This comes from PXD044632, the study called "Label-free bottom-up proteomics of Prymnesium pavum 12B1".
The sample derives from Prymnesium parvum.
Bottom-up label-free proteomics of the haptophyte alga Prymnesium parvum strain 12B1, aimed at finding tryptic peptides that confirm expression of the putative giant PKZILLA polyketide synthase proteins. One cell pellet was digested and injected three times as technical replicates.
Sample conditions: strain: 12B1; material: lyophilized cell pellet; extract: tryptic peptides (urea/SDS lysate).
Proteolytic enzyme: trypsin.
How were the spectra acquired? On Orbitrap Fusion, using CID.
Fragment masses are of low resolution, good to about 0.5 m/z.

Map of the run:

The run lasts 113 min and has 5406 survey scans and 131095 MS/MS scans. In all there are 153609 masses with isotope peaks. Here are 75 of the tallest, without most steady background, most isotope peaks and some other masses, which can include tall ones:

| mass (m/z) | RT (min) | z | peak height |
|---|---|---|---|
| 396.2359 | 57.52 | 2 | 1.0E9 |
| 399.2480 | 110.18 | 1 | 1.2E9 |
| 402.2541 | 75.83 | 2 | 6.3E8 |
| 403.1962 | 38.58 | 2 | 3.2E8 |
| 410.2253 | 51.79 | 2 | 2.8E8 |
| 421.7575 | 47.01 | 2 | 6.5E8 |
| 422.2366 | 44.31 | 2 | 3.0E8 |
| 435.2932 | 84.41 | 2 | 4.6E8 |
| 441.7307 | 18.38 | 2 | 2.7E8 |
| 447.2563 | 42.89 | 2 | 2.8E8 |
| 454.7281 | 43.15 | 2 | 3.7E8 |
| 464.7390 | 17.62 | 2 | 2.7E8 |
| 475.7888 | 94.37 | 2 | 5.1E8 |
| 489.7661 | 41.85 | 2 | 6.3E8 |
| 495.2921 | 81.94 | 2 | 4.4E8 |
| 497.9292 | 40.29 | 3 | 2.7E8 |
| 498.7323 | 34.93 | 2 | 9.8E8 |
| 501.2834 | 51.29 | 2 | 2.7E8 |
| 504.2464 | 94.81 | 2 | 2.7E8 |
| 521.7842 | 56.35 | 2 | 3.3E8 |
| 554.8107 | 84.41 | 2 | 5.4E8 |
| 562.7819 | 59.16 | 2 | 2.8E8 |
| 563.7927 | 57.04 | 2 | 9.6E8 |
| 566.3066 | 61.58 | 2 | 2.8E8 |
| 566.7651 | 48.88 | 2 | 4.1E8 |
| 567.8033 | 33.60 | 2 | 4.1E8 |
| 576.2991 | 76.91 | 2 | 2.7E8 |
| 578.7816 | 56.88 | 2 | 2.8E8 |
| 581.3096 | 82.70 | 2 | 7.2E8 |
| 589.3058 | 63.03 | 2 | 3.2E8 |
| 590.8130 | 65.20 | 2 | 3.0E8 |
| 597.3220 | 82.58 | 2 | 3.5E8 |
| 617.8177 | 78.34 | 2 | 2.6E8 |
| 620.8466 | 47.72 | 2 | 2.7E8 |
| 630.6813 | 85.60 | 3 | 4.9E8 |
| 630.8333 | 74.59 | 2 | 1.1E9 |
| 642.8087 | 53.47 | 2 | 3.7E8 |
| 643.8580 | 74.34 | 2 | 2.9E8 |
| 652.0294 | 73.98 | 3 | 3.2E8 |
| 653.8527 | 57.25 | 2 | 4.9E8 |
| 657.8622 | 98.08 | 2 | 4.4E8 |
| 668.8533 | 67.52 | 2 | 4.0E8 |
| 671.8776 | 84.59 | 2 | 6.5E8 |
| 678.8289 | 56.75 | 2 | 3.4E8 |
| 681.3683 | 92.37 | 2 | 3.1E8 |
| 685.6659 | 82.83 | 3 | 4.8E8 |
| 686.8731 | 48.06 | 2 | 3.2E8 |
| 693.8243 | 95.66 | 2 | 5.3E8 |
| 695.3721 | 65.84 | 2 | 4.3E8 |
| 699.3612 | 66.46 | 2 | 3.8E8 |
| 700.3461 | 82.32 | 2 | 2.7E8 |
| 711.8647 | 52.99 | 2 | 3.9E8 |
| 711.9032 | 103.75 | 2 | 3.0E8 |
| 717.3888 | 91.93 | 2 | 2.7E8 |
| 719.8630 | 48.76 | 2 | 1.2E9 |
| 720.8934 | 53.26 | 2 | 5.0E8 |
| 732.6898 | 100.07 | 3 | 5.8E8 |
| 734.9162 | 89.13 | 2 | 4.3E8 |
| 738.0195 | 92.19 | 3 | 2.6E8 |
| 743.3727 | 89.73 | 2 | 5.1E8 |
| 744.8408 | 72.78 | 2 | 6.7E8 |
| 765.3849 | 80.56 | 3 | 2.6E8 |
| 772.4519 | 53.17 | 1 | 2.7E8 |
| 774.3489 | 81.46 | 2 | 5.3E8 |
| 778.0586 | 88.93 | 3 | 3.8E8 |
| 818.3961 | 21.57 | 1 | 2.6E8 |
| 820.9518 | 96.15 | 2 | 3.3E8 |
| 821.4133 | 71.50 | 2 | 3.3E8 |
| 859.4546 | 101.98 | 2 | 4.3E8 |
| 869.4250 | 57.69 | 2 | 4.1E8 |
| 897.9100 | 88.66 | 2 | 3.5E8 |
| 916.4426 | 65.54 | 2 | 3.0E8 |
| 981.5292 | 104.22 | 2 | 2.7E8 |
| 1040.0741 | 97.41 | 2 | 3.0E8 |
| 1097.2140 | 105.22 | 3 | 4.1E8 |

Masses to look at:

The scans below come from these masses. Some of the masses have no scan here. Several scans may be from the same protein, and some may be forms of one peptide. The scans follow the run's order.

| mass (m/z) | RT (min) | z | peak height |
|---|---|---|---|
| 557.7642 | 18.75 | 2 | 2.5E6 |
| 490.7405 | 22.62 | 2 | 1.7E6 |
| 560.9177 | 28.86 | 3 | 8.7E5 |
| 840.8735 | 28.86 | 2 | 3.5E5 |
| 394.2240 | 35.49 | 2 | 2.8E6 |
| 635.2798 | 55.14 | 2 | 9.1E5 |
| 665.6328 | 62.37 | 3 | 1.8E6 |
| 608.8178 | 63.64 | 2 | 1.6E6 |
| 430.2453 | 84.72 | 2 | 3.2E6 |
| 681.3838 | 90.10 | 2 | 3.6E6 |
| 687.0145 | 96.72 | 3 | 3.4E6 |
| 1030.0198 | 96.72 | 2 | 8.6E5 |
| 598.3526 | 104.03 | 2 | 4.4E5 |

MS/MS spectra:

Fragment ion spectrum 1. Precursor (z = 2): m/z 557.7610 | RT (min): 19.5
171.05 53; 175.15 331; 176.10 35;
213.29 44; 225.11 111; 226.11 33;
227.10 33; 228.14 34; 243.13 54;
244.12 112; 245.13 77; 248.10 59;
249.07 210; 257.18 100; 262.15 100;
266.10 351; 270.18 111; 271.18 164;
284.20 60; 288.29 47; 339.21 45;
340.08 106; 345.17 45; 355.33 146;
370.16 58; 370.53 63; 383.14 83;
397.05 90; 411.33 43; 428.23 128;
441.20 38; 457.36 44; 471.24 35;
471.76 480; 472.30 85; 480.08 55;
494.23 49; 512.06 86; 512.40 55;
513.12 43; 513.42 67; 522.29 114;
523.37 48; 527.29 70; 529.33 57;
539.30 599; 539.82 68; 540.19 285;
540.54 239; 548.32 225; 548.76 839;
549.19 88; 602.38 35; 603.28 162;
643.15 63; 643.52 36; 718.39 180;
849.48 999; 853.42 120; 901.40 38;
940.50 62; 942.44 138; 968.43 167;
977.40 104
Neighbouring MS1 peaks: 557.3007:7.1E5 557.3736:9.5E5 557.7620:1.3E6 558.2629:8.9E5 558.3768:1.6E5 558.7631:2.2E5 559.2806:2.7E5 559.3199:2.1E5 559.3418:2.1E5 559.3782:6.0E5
ID: ATSHDMPIDK
Confidence: 99%
Protein: S-formylglutathione hydrolase (AB1Y20_017580, A0AB34JN16)
Fragment ions: b_3-NH3 (243.13) | y_2-H2O (244.12) | y_2 (262.15) | b_4 (397.05) | y_7++ (428.23) | y_8++ (471.76) | y_4 (472.30) | b_5-H2O (494.23) | y_9++ (522.29) | parent-H2O++ (548.76) | y_5 (603.28) | b_6 (643.15) | y_6 (718.39) | b_8 (853.42) | a_9 (940.50) | y_8 (942.44) | b_9 (968.43)

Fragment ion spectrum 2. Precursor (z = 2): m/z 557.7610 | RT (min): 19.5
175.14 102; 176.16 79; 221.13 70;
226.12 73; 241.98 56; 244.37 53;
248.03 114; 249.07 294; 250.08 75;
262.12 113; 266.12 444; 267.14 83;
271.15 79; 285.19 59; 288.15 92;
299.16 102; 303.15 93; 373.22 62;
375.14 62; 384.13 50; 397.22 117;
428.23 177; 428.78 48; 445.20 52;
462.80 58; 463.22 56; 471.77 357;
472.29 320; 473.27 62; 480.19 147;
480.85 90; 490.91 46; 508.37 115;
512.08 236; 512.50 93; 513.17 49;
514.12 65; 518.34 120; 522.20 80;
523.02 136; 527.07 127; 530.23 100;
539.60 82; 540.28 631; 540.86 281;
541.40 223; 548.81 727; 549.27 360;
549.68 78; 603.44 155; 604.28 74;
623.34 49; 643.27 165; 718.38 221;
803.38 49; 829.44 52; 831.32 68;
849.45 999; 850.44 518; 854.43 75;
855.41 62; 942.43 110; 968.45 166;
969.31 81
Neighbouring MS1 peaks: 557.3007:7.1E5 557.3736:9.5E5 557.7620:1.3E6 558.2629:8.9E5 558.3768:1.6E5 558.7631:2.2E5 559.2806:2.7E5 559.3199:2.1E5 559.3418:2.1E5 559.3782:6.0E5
Same precursor as scan 1 and at about the same time. Shared peaks include scan 1's y_2, y_4, y_5, y_6, y_7++, y_8, y_8++ and y_9++.
ID: ATSHDMPIDK
Confidence: 99%
Protein: S-formylglutathione hydrolase (AB1Y20_017580, A0AB34JN16)
Fragment ions: y_2 (262.12) | y_3 (375.14) | b_4 (397.22) | y_7++ (428.23) | y_8++ (471.77) | y_4 (472.29) | y_4 isotope (473.27) | b_5 (512.08) | y_9++ (522.20) | parent-H2O++ (548.81) | y_5 (603.44) | y_5 isotope (604.28) | b_6 (643.27) | y_6 (718.38) | y_8 (942.43) | b_9 (968.45) | b_9 isotope (969.31)

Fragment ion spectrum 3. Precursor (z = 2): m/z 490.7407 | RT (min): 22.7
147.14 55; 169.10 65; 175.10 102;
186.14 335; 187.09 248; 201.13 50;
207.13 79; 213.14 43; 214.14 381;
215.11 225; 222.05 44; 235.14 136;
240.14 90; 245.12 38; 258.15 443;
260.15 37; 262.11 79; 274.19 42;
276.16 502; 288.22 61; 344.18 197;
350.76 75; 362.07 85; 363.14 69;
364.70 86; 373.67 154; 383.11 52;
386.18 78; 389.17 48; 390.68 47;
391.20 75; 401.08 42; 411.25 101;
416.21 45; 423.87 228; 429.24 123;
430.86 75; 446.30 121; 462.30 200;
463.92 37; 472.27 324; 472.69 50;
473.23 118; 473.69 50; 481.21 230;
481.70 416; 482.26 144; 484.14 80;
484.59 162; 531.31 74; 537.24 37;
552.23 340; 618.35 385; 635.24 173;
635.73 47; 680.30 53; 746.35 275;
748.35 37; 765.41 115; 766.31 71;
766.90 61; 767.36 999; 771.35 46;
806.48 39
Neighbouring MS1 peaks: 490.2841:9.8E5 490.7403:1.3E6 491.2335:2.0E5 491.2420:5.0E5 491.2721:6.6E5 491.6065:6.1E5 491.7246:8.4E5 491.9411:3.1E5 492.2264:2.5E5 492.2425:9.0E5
ID: YAQSDQLR
Confidence: 99%
Protein: Phytanoyl-CoA dioxygenase domain-containing protein 1 (AB1Y20_012553, A0AB34IJ17)
Fragment ions: y_1 (175.10) | a_2 (207.13) | b_2 (235.14) | y_2 (288.22) | y_6++ (373.67) | y_3 (416.21) | parent-H2O++ (481.70) | y_4 (531.31) | y_5 (618.35) | y_6 (746.35) | b_7 (806.48)

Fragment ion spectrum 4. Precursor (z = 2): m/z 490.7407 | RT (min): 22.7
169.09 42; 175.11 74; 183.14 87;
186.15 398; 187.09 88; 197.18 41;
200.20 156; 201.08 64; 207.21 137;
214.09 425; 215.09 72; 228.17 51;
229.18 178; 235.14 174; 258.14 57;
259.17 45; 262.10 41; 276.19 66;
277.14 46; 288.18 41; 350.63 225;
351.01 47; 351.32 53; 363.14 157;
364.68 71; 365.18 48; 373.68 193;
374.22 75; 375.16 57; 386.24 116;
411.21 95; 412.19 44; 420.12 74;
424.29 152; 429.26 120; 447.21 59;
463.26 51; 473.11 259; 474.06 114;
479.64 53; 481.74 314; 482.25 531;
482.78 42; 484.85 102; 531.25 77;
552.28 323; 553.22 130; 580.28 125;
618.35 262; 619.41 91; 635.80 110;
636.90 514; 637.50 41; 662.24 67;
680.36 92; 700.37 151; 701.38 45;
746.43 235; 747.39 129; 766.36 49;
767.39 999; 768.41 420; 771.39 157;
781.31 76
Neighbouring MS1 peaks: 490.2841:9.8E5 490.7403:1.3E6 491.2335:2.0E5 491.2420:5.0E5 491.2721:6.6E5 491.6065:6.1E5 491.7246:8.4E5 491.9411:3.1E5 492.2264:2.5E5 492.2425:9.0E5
The same precursor as scan 3 and at about the same time. Shared peaks include that scan's b_2, y_1, y_2, y_4, y_5, y_6 and y_6++.
ID: YAQSDQLR
Confidence: 95%
Protein: Phytanoyl-CoA dioxygenase domain-containing protein 1 (AB1Y20_012553, A0AB34IJ17)
Fragment ions: y_1 (175.11) | a_2 (207.21) | b_2 (235.14) | y_2 (288.18) | b_3 (363.14) | y_6++ (373.68) | parent-H2O++ (481.74) | y_4 (531.25) | y_5 (618.35) | y_5 isotope (619.41) | y_6 (746.43) | y_6 isotope (747.39)

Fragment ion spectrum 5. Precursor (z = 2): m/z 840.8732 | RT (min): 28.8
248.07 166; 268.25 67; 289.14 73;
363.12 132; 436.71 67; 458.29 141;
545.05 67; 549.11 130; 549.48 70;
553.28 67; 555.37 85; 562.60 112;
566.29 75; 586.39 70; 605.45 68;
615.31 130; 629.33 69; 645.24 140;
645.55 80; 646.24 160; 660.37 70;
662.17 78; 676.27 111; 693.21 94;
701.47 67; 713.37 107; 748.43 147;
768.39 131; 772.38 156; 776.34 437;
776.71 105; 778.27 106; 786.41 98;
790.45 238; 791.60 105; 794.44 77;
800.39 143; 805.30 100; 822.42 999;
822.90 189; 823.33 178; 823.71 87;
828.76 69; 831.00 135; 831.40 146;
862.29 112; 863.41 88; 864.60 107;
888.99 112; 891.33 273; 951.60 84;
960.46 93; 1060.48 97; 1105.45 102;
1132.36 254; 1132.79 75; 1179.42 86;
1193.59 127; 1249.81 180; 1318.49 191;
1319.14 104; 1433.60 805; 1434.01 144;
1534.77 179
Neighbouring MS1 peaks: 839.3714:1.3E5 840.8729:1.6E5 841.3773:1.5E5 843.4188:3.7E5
ID: SREEC(cam)NDLQSVDTK
Confidence: 99%
Protein: Uncharacterized protein (AB1Y20_004603, A0AB34IXC8)
Fragment ions: y_2 (248.07) | y_3 (363.12) | y_5 (549.11) | b_5-NH3 (645.24) | y_6-NH3 (660.37) | b_5 (662.17) | a_6 (748.43) | y_7-H2O (772.38) | b_6 (776.34) | y_7 (790.45) | y_7 isotope (791.60) | b_7 (891.33) | b_9 (1132.36) | y_10 (1179.42) | b_11 (1318.49) | b_12 (1433.60) | b_13 (1534.77)

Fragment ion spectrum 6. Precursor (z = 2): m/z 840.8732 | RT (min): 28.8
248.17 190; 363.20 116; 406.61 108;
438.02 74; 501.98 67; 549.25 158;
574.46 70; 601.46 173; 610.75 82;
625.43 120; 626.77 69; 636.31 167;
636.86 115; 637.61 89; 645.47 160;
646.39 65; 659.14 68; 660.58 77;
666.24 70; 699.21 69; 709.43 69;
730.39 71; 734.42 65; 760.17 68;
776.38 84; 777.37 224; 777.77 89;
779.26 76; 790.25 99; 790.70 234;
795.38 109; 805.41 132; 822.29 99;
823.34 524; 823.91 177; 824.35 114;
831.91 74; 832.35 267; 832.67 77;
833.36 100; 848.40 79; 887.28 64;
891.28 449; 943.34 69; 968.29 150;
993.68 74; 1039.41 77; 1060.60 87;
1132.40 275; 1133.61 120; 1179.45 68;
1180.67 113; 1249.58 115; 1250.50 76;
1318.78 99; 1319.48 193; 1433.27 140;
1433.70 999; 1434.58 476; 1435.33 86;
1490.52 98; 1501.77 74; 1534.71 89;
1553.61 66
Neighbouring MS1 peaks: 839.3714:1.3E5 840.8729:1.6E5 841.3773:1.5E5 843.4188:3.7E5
Same precursor as scan 5 and at about the same time. The peaks in common include that scan's b_7, b_9, b_12, b_13, y_2, y_3, y_5 and y_10.
ID: SREEC(cam)NDLQSVDTK
Confidence: 99%
Protein: Uncharacterized protein (AB1Y20_004603, A0AB34IXC8)
Fragment ions: y_2 (248.17) | y_3 (363.20) | y_5 (549.25) | b_6 (776.38) | parent-H2O++ (831.91) | b_7 (891.28) | b_9 (1132.40) | y_10 (1179.45) | b_12 (1433.70) | b_12 isotope (1434.58) | b_13 (1534.71)

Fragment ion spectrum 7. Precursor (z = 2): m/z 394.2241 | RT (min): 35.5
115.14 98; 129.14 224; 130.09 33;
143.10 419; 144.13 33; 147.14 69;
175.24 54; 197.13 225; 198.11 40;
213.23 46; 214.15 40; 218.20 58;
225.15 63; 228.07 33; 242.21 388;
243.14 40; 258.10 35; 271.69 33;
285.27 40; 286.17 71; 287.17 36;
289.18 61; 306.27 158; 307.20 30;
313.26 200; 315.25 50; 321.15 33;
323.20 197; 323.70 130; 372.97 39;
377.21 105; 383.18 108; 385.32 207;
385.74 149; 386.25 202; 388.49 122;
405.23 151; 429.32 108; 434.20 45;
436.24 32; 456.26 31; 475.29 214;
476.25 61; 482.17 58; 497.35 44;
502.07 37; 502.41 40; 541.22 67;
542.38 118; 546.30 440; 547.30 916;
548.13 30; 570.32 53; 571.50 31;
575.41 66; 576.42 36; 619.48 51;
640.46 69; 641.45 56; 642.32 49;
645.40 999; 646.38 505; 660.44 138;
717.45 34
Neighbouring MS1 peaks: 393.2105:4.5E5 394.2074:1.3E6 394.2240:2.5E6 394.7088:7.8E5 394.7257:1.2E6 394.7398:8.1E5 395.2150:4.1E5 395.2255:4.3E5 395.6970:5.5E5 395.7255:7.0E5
ID: AAVAWAAK
Confidence: 99%
Protein: S-formylglutathione hydrolase (AB1Y20_017580, A0AB34JN16)
Fragment ions: a_2 (115.14) | y_1-H2O (129.14) | b_2 (143.10) | y_1 (147.14) | y_2 (218.20) | b_3 (242.21) | y_3 (289.18) | b_4 (313.26) | y_6++ (323.20) | parent-H2O++ (385.32) | y_4 (475.29) | y_4 isotope (476.25) | a_6 (542.38) | y_5 (546.30) | b_6 (570.32) | y_6 (645.40) | y_6 isotope (646.38)

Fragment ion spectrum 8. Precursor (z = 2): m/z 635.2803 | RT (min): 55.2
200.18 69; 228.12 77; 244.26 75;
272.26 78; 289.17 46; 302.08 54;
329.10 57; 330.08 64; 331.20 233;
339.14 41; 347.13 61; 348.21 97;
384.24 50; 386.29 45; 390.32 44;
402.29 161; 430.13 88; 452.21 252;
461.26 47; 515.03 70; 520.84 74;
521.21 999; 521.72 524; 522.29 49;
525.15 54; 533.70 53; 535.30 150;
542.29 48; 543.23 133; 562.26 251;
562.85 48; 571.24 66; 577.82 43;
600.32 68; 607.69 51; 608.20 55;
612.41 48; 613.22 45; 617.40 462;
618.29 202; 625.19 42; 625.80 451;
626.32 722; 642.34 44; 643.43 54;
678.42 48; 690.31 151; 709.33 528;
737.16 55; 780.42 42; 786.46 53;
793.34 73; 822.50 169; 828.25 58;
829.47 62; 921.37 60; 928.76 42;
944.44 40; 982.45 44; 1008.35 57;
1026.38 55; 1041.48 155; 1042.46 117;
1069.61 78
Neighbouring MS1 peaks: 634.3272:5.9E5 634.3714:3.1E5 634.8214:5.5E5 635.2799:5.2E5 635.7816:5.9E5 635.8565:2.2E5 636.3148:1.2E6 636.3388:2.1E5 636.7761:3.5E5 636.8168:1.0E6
ID: EASC(cam)IFC(cam)ASPK
Confidence: 99%
Protein: S-formylglutathione hydrolase (AB1Y20_017580, A0AB34JN16)
Fragment ions: y_2 (244.26) | y_3 (331.20) | y_4-H2O (384.24) | y_4 (402.29) | b_4-H2O (430.13) | y_9++ (535.30) | b_5-H2O (543.23) | y_5 (562.26) | parent-H2O++ (626.32) | b_6-H2O (690.31) | y_6 (709.33) | y_7 (822.50) | b_8-H2O (921.37) | y_8 (982.45) | b_9-H2O (1008.35) | b_9 (1026.38) | y_9 (1069.61)

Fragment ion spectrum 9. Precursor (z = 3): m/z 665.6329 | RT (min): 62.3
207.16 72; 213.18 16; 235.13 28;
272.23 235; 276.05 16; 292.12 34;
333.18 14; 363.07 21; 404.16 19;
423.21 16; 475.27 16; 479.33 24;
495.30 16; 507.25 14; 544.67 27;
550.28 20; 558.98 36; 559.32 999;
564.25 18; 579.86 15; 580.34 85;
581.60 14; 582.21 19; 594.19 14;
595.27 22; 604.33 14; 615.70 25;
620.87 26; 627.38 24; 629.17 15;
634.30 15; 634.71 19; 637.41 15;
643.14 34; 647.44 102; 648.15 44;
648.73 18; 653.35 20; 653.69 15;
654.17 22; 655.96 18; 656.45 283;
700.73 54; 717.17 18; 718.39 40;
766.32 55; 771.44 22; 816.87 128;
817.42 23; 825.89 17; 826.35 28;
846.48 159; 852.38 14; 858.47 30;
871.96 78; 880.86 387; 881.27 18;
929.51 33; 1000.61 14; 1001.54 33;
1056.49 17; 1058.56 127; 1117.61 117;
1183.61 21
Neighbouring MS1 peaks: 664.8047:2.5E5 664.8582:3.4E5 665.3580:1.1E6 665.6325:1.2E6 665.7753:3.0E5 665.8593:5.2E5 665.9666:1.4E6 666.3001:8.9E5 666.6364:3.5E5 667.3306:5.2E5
ID: SFGATMC(cam)INPSEHESTVK
Confidence: 99%
Protein: S-formylglutathione hydrolase (AB1Y20_017580, A0AB34JN16)
Fragment ions: a_2 (207.16) | b_2 (235.13) | b_3 (292.12) | b_4 (363.07) | b_6 (595.27) | y_11++ (620.87) | y_13++ (766.32) | y_14++ (816.87) | y_16-H2O++ (871.96) | y_16++ (880.86)

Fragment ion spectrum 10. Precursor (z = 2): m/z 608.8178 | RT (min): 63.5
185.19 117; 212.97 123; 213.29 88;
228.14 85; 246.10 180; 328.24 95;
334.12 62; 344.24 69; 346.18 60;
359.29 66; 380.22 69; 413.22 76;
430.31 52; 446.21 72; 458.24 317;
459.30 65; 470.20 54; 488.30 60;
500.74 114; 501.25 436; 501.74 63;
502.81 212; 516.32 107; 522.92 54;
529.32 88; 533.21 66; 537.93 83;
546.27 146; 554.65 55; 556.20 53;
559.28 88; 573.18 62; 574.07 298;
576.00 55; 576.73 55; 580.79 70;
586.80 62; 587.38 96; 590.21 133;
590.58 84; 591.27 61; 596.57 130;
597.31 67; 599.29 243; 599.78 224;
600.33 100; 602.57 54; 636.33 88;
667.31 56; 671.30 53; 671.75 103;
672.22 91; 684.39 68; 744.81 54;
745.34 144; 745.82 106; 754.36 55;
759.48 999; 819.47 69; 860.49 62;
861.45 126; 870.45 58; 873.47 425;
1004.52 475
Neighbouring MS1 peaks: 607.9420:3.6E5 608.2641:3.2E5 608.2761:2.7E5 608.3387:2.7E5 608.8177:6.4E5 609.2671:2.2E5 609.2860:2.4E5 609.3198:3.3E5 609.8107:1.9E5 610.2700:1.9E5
ID: VLMNPESSLAR
Confidence: 99%
Protein: Ubiquitin-like domain-containing protein (AB1Y20_000562, A0AB34K5P3)
Fragment ions: a_2 (185.19) | b_2 (213.29) | y_2-H2O (228.14) | y_2 (246.10) | b_3 (344.24) | y_3 (359.29) | y_7++ (380.22) | a_4 (430.31) | y_4 (446.21) | b_4 (458.24) | b_4 isotope (459.30) | y_9++ (502.81) | y_5-NH3 (516.32) | y_5 (533.21) | y_10++ (559.28) | parent-H2O++ (599.78) | b_6-NH3 (667.31) | b_6 (684.39) | b_7-NH3 (754.36) | y_7 (759.48) | y_8 (873.47) | y_9 (1004.52)

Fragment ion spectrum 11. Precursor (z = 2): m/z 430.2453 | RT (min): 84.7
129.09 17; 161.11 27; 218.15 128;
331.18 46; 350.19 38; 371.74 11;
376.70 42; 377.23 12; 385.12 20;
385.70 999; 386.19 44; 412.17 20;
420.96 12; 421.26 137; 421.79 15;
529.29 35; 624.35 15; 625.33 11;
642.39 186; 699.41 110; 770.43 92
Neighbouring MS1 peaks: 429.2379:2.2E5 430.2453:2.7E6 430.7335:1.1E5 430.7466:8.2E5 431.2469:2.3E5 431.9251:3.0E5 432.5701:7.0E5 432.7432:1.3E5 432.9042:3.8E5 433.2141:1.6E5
ID: QLTADLAK
Confidence: 35%
Not ruled out: DGVAVSLAK, 10%
The evidence is split between these peptides.
Protein: Activator of Hsp90 ATPase AHSA1-like N-terminal domain-containing protein (AB1Y20_004136, A0AB34J950), if the peptide is right
Fragment ions under the best match: y_2 (218.15) | y_3 (331.18) | a_4 (386.19) | parent-H2O++ (421.26) | b_5 (529.29) | b_6-H2O (624.35) | b_6 (642.39)

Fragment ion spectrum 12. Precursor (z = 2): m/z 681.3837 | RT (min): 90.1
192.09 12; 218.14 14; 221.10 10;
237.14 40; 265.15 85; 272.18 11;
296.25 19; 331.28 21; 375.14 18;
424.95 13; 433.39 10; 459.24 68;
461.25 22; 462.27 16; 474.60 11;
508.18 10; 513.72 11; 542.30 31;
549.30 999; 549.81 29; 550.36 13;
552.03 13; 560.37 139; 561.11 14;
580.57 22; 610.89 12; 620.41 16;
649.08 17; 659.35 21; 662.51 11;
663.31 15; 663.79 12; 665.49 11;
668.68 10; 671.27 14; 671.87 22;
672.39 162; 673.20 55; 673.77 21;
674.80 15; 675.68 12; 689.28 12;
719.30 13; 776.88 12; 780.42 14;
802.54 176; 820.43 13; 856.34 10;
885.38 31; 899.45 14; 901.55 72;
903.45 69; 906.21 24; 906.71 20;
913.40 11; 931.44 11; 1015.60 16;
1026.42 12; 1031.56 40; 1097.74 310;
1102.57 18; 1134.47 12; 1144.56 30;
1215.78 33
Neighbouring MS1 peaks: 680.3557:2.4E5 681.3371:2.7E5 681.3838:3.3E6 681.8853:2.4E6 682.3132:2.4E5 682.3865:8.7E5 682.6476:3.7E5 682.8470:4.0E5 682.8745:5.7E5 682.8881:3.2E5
ID: YTPVVELTQLAK
Confidence: 99%
Protein: S-formylglutathione hydrolase (AB1Y20_017580, A0AB34JN16)
Fragment ions: a_2 (237.14) | b_2 (265.15) | y_3 (331.28) | y_4 (459.24) | b_4 (461.25) | b_5-H2O (542.30) | y_10++ (549.30) | b_5 or y_5 (560.37) | parent-H2O++ (672.39) | y_7 (802.54) | b_8-H2O (885.38) | y_8 (901.55) | b_8 (903.45) | b_9 (1031.56) | y_10 (1097.74) | b_10 (1144.56) | b_11 (1215.78)

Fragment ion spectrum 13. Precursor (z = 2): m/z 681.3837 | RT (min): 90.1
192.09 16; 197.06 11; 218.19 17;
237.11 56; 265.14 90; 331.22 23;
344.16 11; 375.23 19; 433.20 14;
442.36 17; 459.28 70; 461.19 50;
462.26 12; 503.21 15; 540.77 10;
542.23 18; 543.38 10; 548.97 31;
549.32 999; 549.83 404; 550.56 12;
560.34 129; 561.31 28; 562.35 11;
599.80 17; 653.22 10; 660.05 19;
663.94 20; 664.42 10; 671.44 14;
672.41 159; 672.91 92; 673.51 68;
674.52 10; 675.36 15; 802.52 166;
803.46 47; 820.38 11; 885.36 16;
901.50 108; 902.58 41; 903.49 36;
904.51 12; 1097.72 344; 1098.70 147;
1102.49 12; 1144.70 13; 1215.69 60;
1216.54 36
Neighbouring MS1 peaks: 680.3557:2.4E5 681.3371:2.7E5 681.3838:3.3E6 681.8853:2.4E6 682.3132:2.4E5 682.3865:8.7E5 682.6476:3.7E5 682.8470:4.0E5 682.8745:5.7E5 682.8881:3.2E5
Same precursor as scan 12 and at about the same time. The peaks in common include scan 12's b_8, b_11, y_3, y_4, y_7, y_8, y_10 and y_10++.
ID: YTPVVELTQLAK
Confidence: 99%
Protein: S-formylglutathione hydrolase (AB1Y20_017580, A0AB34JN16)
Fragment ions: y_2 (218.19) | a_2 (237.11) | b_2 (265.14) | y_3 (331.22) | y_4 (459.28) | b_4 (461.19) | b_4 isotope (462.26) | y_10++ (549.32) | b_5 or y_5 (560.34) | parent-H2O++ (672.41) | y_7 (802.52) | y_7 isotope (803.46) | y_8 (901.50) | y_8 isotope (902.58) | b_8 (903.49) | b_8 isotope (904.51) | y_10 (1097.72) | y_10 isotope (1098.70) | b_11 (1215.69) | b_11 isotope (1216.54)

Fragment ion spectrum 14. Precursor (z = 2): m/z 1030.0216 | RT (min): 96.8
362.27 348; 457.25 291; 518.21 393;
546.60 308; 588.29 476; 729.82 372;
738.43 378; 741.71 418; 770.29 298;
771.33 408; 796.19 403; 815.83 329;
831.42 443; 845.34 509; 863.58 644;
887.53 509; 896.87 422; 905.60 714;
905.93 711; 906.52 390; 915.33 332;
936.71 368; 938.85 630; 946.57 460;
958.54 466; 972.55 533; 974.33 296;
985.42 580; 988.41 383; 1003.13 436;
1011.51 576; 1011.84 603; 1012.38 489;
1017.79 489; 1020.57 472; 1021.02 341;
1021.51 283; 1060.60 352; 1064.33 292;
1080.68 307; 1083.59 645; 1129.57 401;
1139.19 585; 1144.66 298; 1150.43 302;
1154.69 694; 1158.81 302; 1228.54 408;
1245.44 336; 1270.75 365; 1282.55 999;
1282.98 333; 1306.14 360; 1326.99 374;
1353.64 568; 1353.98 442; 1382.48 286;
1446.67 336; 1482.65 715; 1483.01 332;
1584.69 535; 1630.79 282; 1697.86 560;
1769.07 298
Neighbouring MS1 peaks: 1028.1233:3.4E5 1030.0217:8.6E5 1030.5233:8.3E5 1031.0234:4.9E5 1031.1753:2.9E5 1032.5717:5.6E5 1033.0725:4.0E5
ID: GYLGSVEAGAAHDATAIIASGK
Confidence: 99%
Protein: S-formylglutathione hydrolase (AB1Y20_017580, A0AB34JN16)
Fragment ions: y_4 (362.27) | y_5-H2O (457.25) | y_6 (588.29) | y_9 (831.42) | y_19++ (863.58) | b_10 (905.60) | y_10 (946.57) | parent-H2O++ (1021.02) | y_11 (1083.59) | y_12 (1154.69) | b_13 (1228.54) | y_14 (1282.55) | y_15 (1353.64) | b_15-H2O (1382.48) | y_16 (1482.65) | b_17 (1584.69) | b_18 (1697.86) | b_19 (1769.07)

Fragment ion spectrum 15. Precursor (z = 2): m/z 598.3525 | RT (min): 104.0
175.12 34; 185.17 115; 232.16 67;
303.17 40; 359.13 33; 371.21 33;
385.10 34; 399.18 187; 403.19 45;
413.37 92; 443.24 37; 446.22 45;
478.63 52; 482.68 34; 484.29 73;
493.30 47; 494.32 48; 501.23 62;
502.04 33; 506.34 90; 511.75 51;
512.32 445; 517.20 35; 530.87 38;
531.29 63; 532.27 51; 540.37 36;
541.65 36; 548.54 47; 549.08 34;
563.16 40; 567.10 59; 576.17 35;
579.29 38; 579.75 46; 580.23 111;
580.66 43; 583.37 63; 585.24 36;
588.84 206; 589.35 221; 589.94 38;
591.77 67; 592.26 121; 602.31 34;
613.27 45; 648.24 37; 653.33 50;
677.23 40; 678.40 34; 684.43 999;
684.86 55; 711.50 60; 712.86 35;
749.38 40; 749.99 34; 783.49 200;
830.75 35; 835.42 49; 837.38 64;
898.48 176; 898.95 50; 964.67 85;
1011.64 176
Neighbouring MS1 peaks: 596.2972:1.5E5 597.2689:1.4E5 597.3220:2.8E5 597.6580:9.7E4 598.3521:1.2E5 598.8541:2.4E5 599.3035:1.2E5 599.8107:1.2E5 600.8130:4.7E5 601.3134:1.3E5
ID: IALDVPELLGR
Confidence: 99%
Protein: Uncharacterized protein (AB1Y20_014933, A0AB34JYM8)
Fragment ions: y_1 (175.12) | b_2 (185.17) | y_2 (232.16) | b_4 (413.37) | b_5-H2O (494.32) | y_9++ (506.34) | b_5 (512.32) | parent-H2O++ (589.35) | y_6 (684.43) | y_7 (783.49) | y_8 (898.48) | b_9 (964.67) | y_9 (1011.64)

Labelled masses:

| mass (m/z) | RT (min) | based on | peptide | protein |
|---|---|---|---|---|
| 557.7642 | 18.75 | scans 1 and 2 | ATSHDMPIDK | S-formylglutathione hydrolase (A0AB34JN16) |
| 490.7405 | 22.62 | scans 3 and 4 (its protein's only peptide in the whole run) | YAQSDQLR | Phytanoyl-CoA dioxygenase domain-containing protein 1 (A0AB34IJ17) (rests on one peptide) |
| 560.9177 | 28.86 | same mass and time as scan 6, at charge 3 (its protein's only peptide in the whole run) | SREEC(cam)NDLQSVDTK | Uncharacterized protein (A0AB34IXC8) (rests on one peptide) |
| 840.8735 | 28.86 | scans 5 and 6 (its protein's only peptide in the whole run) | SREEC(cam)NDLQSVDTK | Uncharacterized protein (A0AB34IXC8) (rests on one peptide) |
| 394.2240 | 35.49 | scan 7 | AAVAWAAK | S-formylglutathione hydrolase (A0AB34JN16) |
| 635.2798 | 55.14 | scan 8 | EASC(cam)IFC(cam)ASPK | S-formylglutathione hydrolase (A0AB34JN16) |
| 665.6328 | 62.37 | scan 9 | SFGATMC(cam)INPSEHESTVK | S-formylglutathione hydrolase (A0AB34JN16) |
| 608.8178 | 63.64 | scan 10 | VLMNPESSLAR | Ubiquitin-like domain-containing protein (A0AB34K5P3) |
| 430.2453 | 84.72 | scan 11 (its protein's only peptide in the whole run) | QLTADLAK (only a guess) | Activator of Hsp90 ATPase AHSA1-like N-terminal domain-containing protein (A0AB34J950), if the peptide is right (rests on one peptide) |
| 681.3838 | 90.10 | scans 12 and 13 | YTPVVELTQLAK | S-formylglutathione hydrolase (A0AB34JN16) |
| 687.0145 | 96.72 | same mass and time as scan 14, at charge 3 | GYLGSVEAGAAHDATAIIASGK | S-formylglutathione hydrolase (A0AB34JN16) |
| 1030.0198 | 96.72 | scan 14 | GYLGSVEAGAAHDATAIIASGK | S-formylglutathione hydrolase (A0AB34JN16) |
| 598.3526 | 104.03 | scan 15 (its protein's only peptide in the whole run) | IALDVPELLGR | Uncharacterized protein (A0AB34JYM8) (rests on one peptide) |

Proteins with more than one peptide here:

- Scans 1, 2, 7, 8, 9, 12, 13 and 14: 6 peptides of S-formylglutathione hydrolase (AB1Y20_017580, A0AB34JN16). These scans cover residues 369-376, 458-468, 597-614, 697-706, 737-748 and 930-951 of its 1027 residues.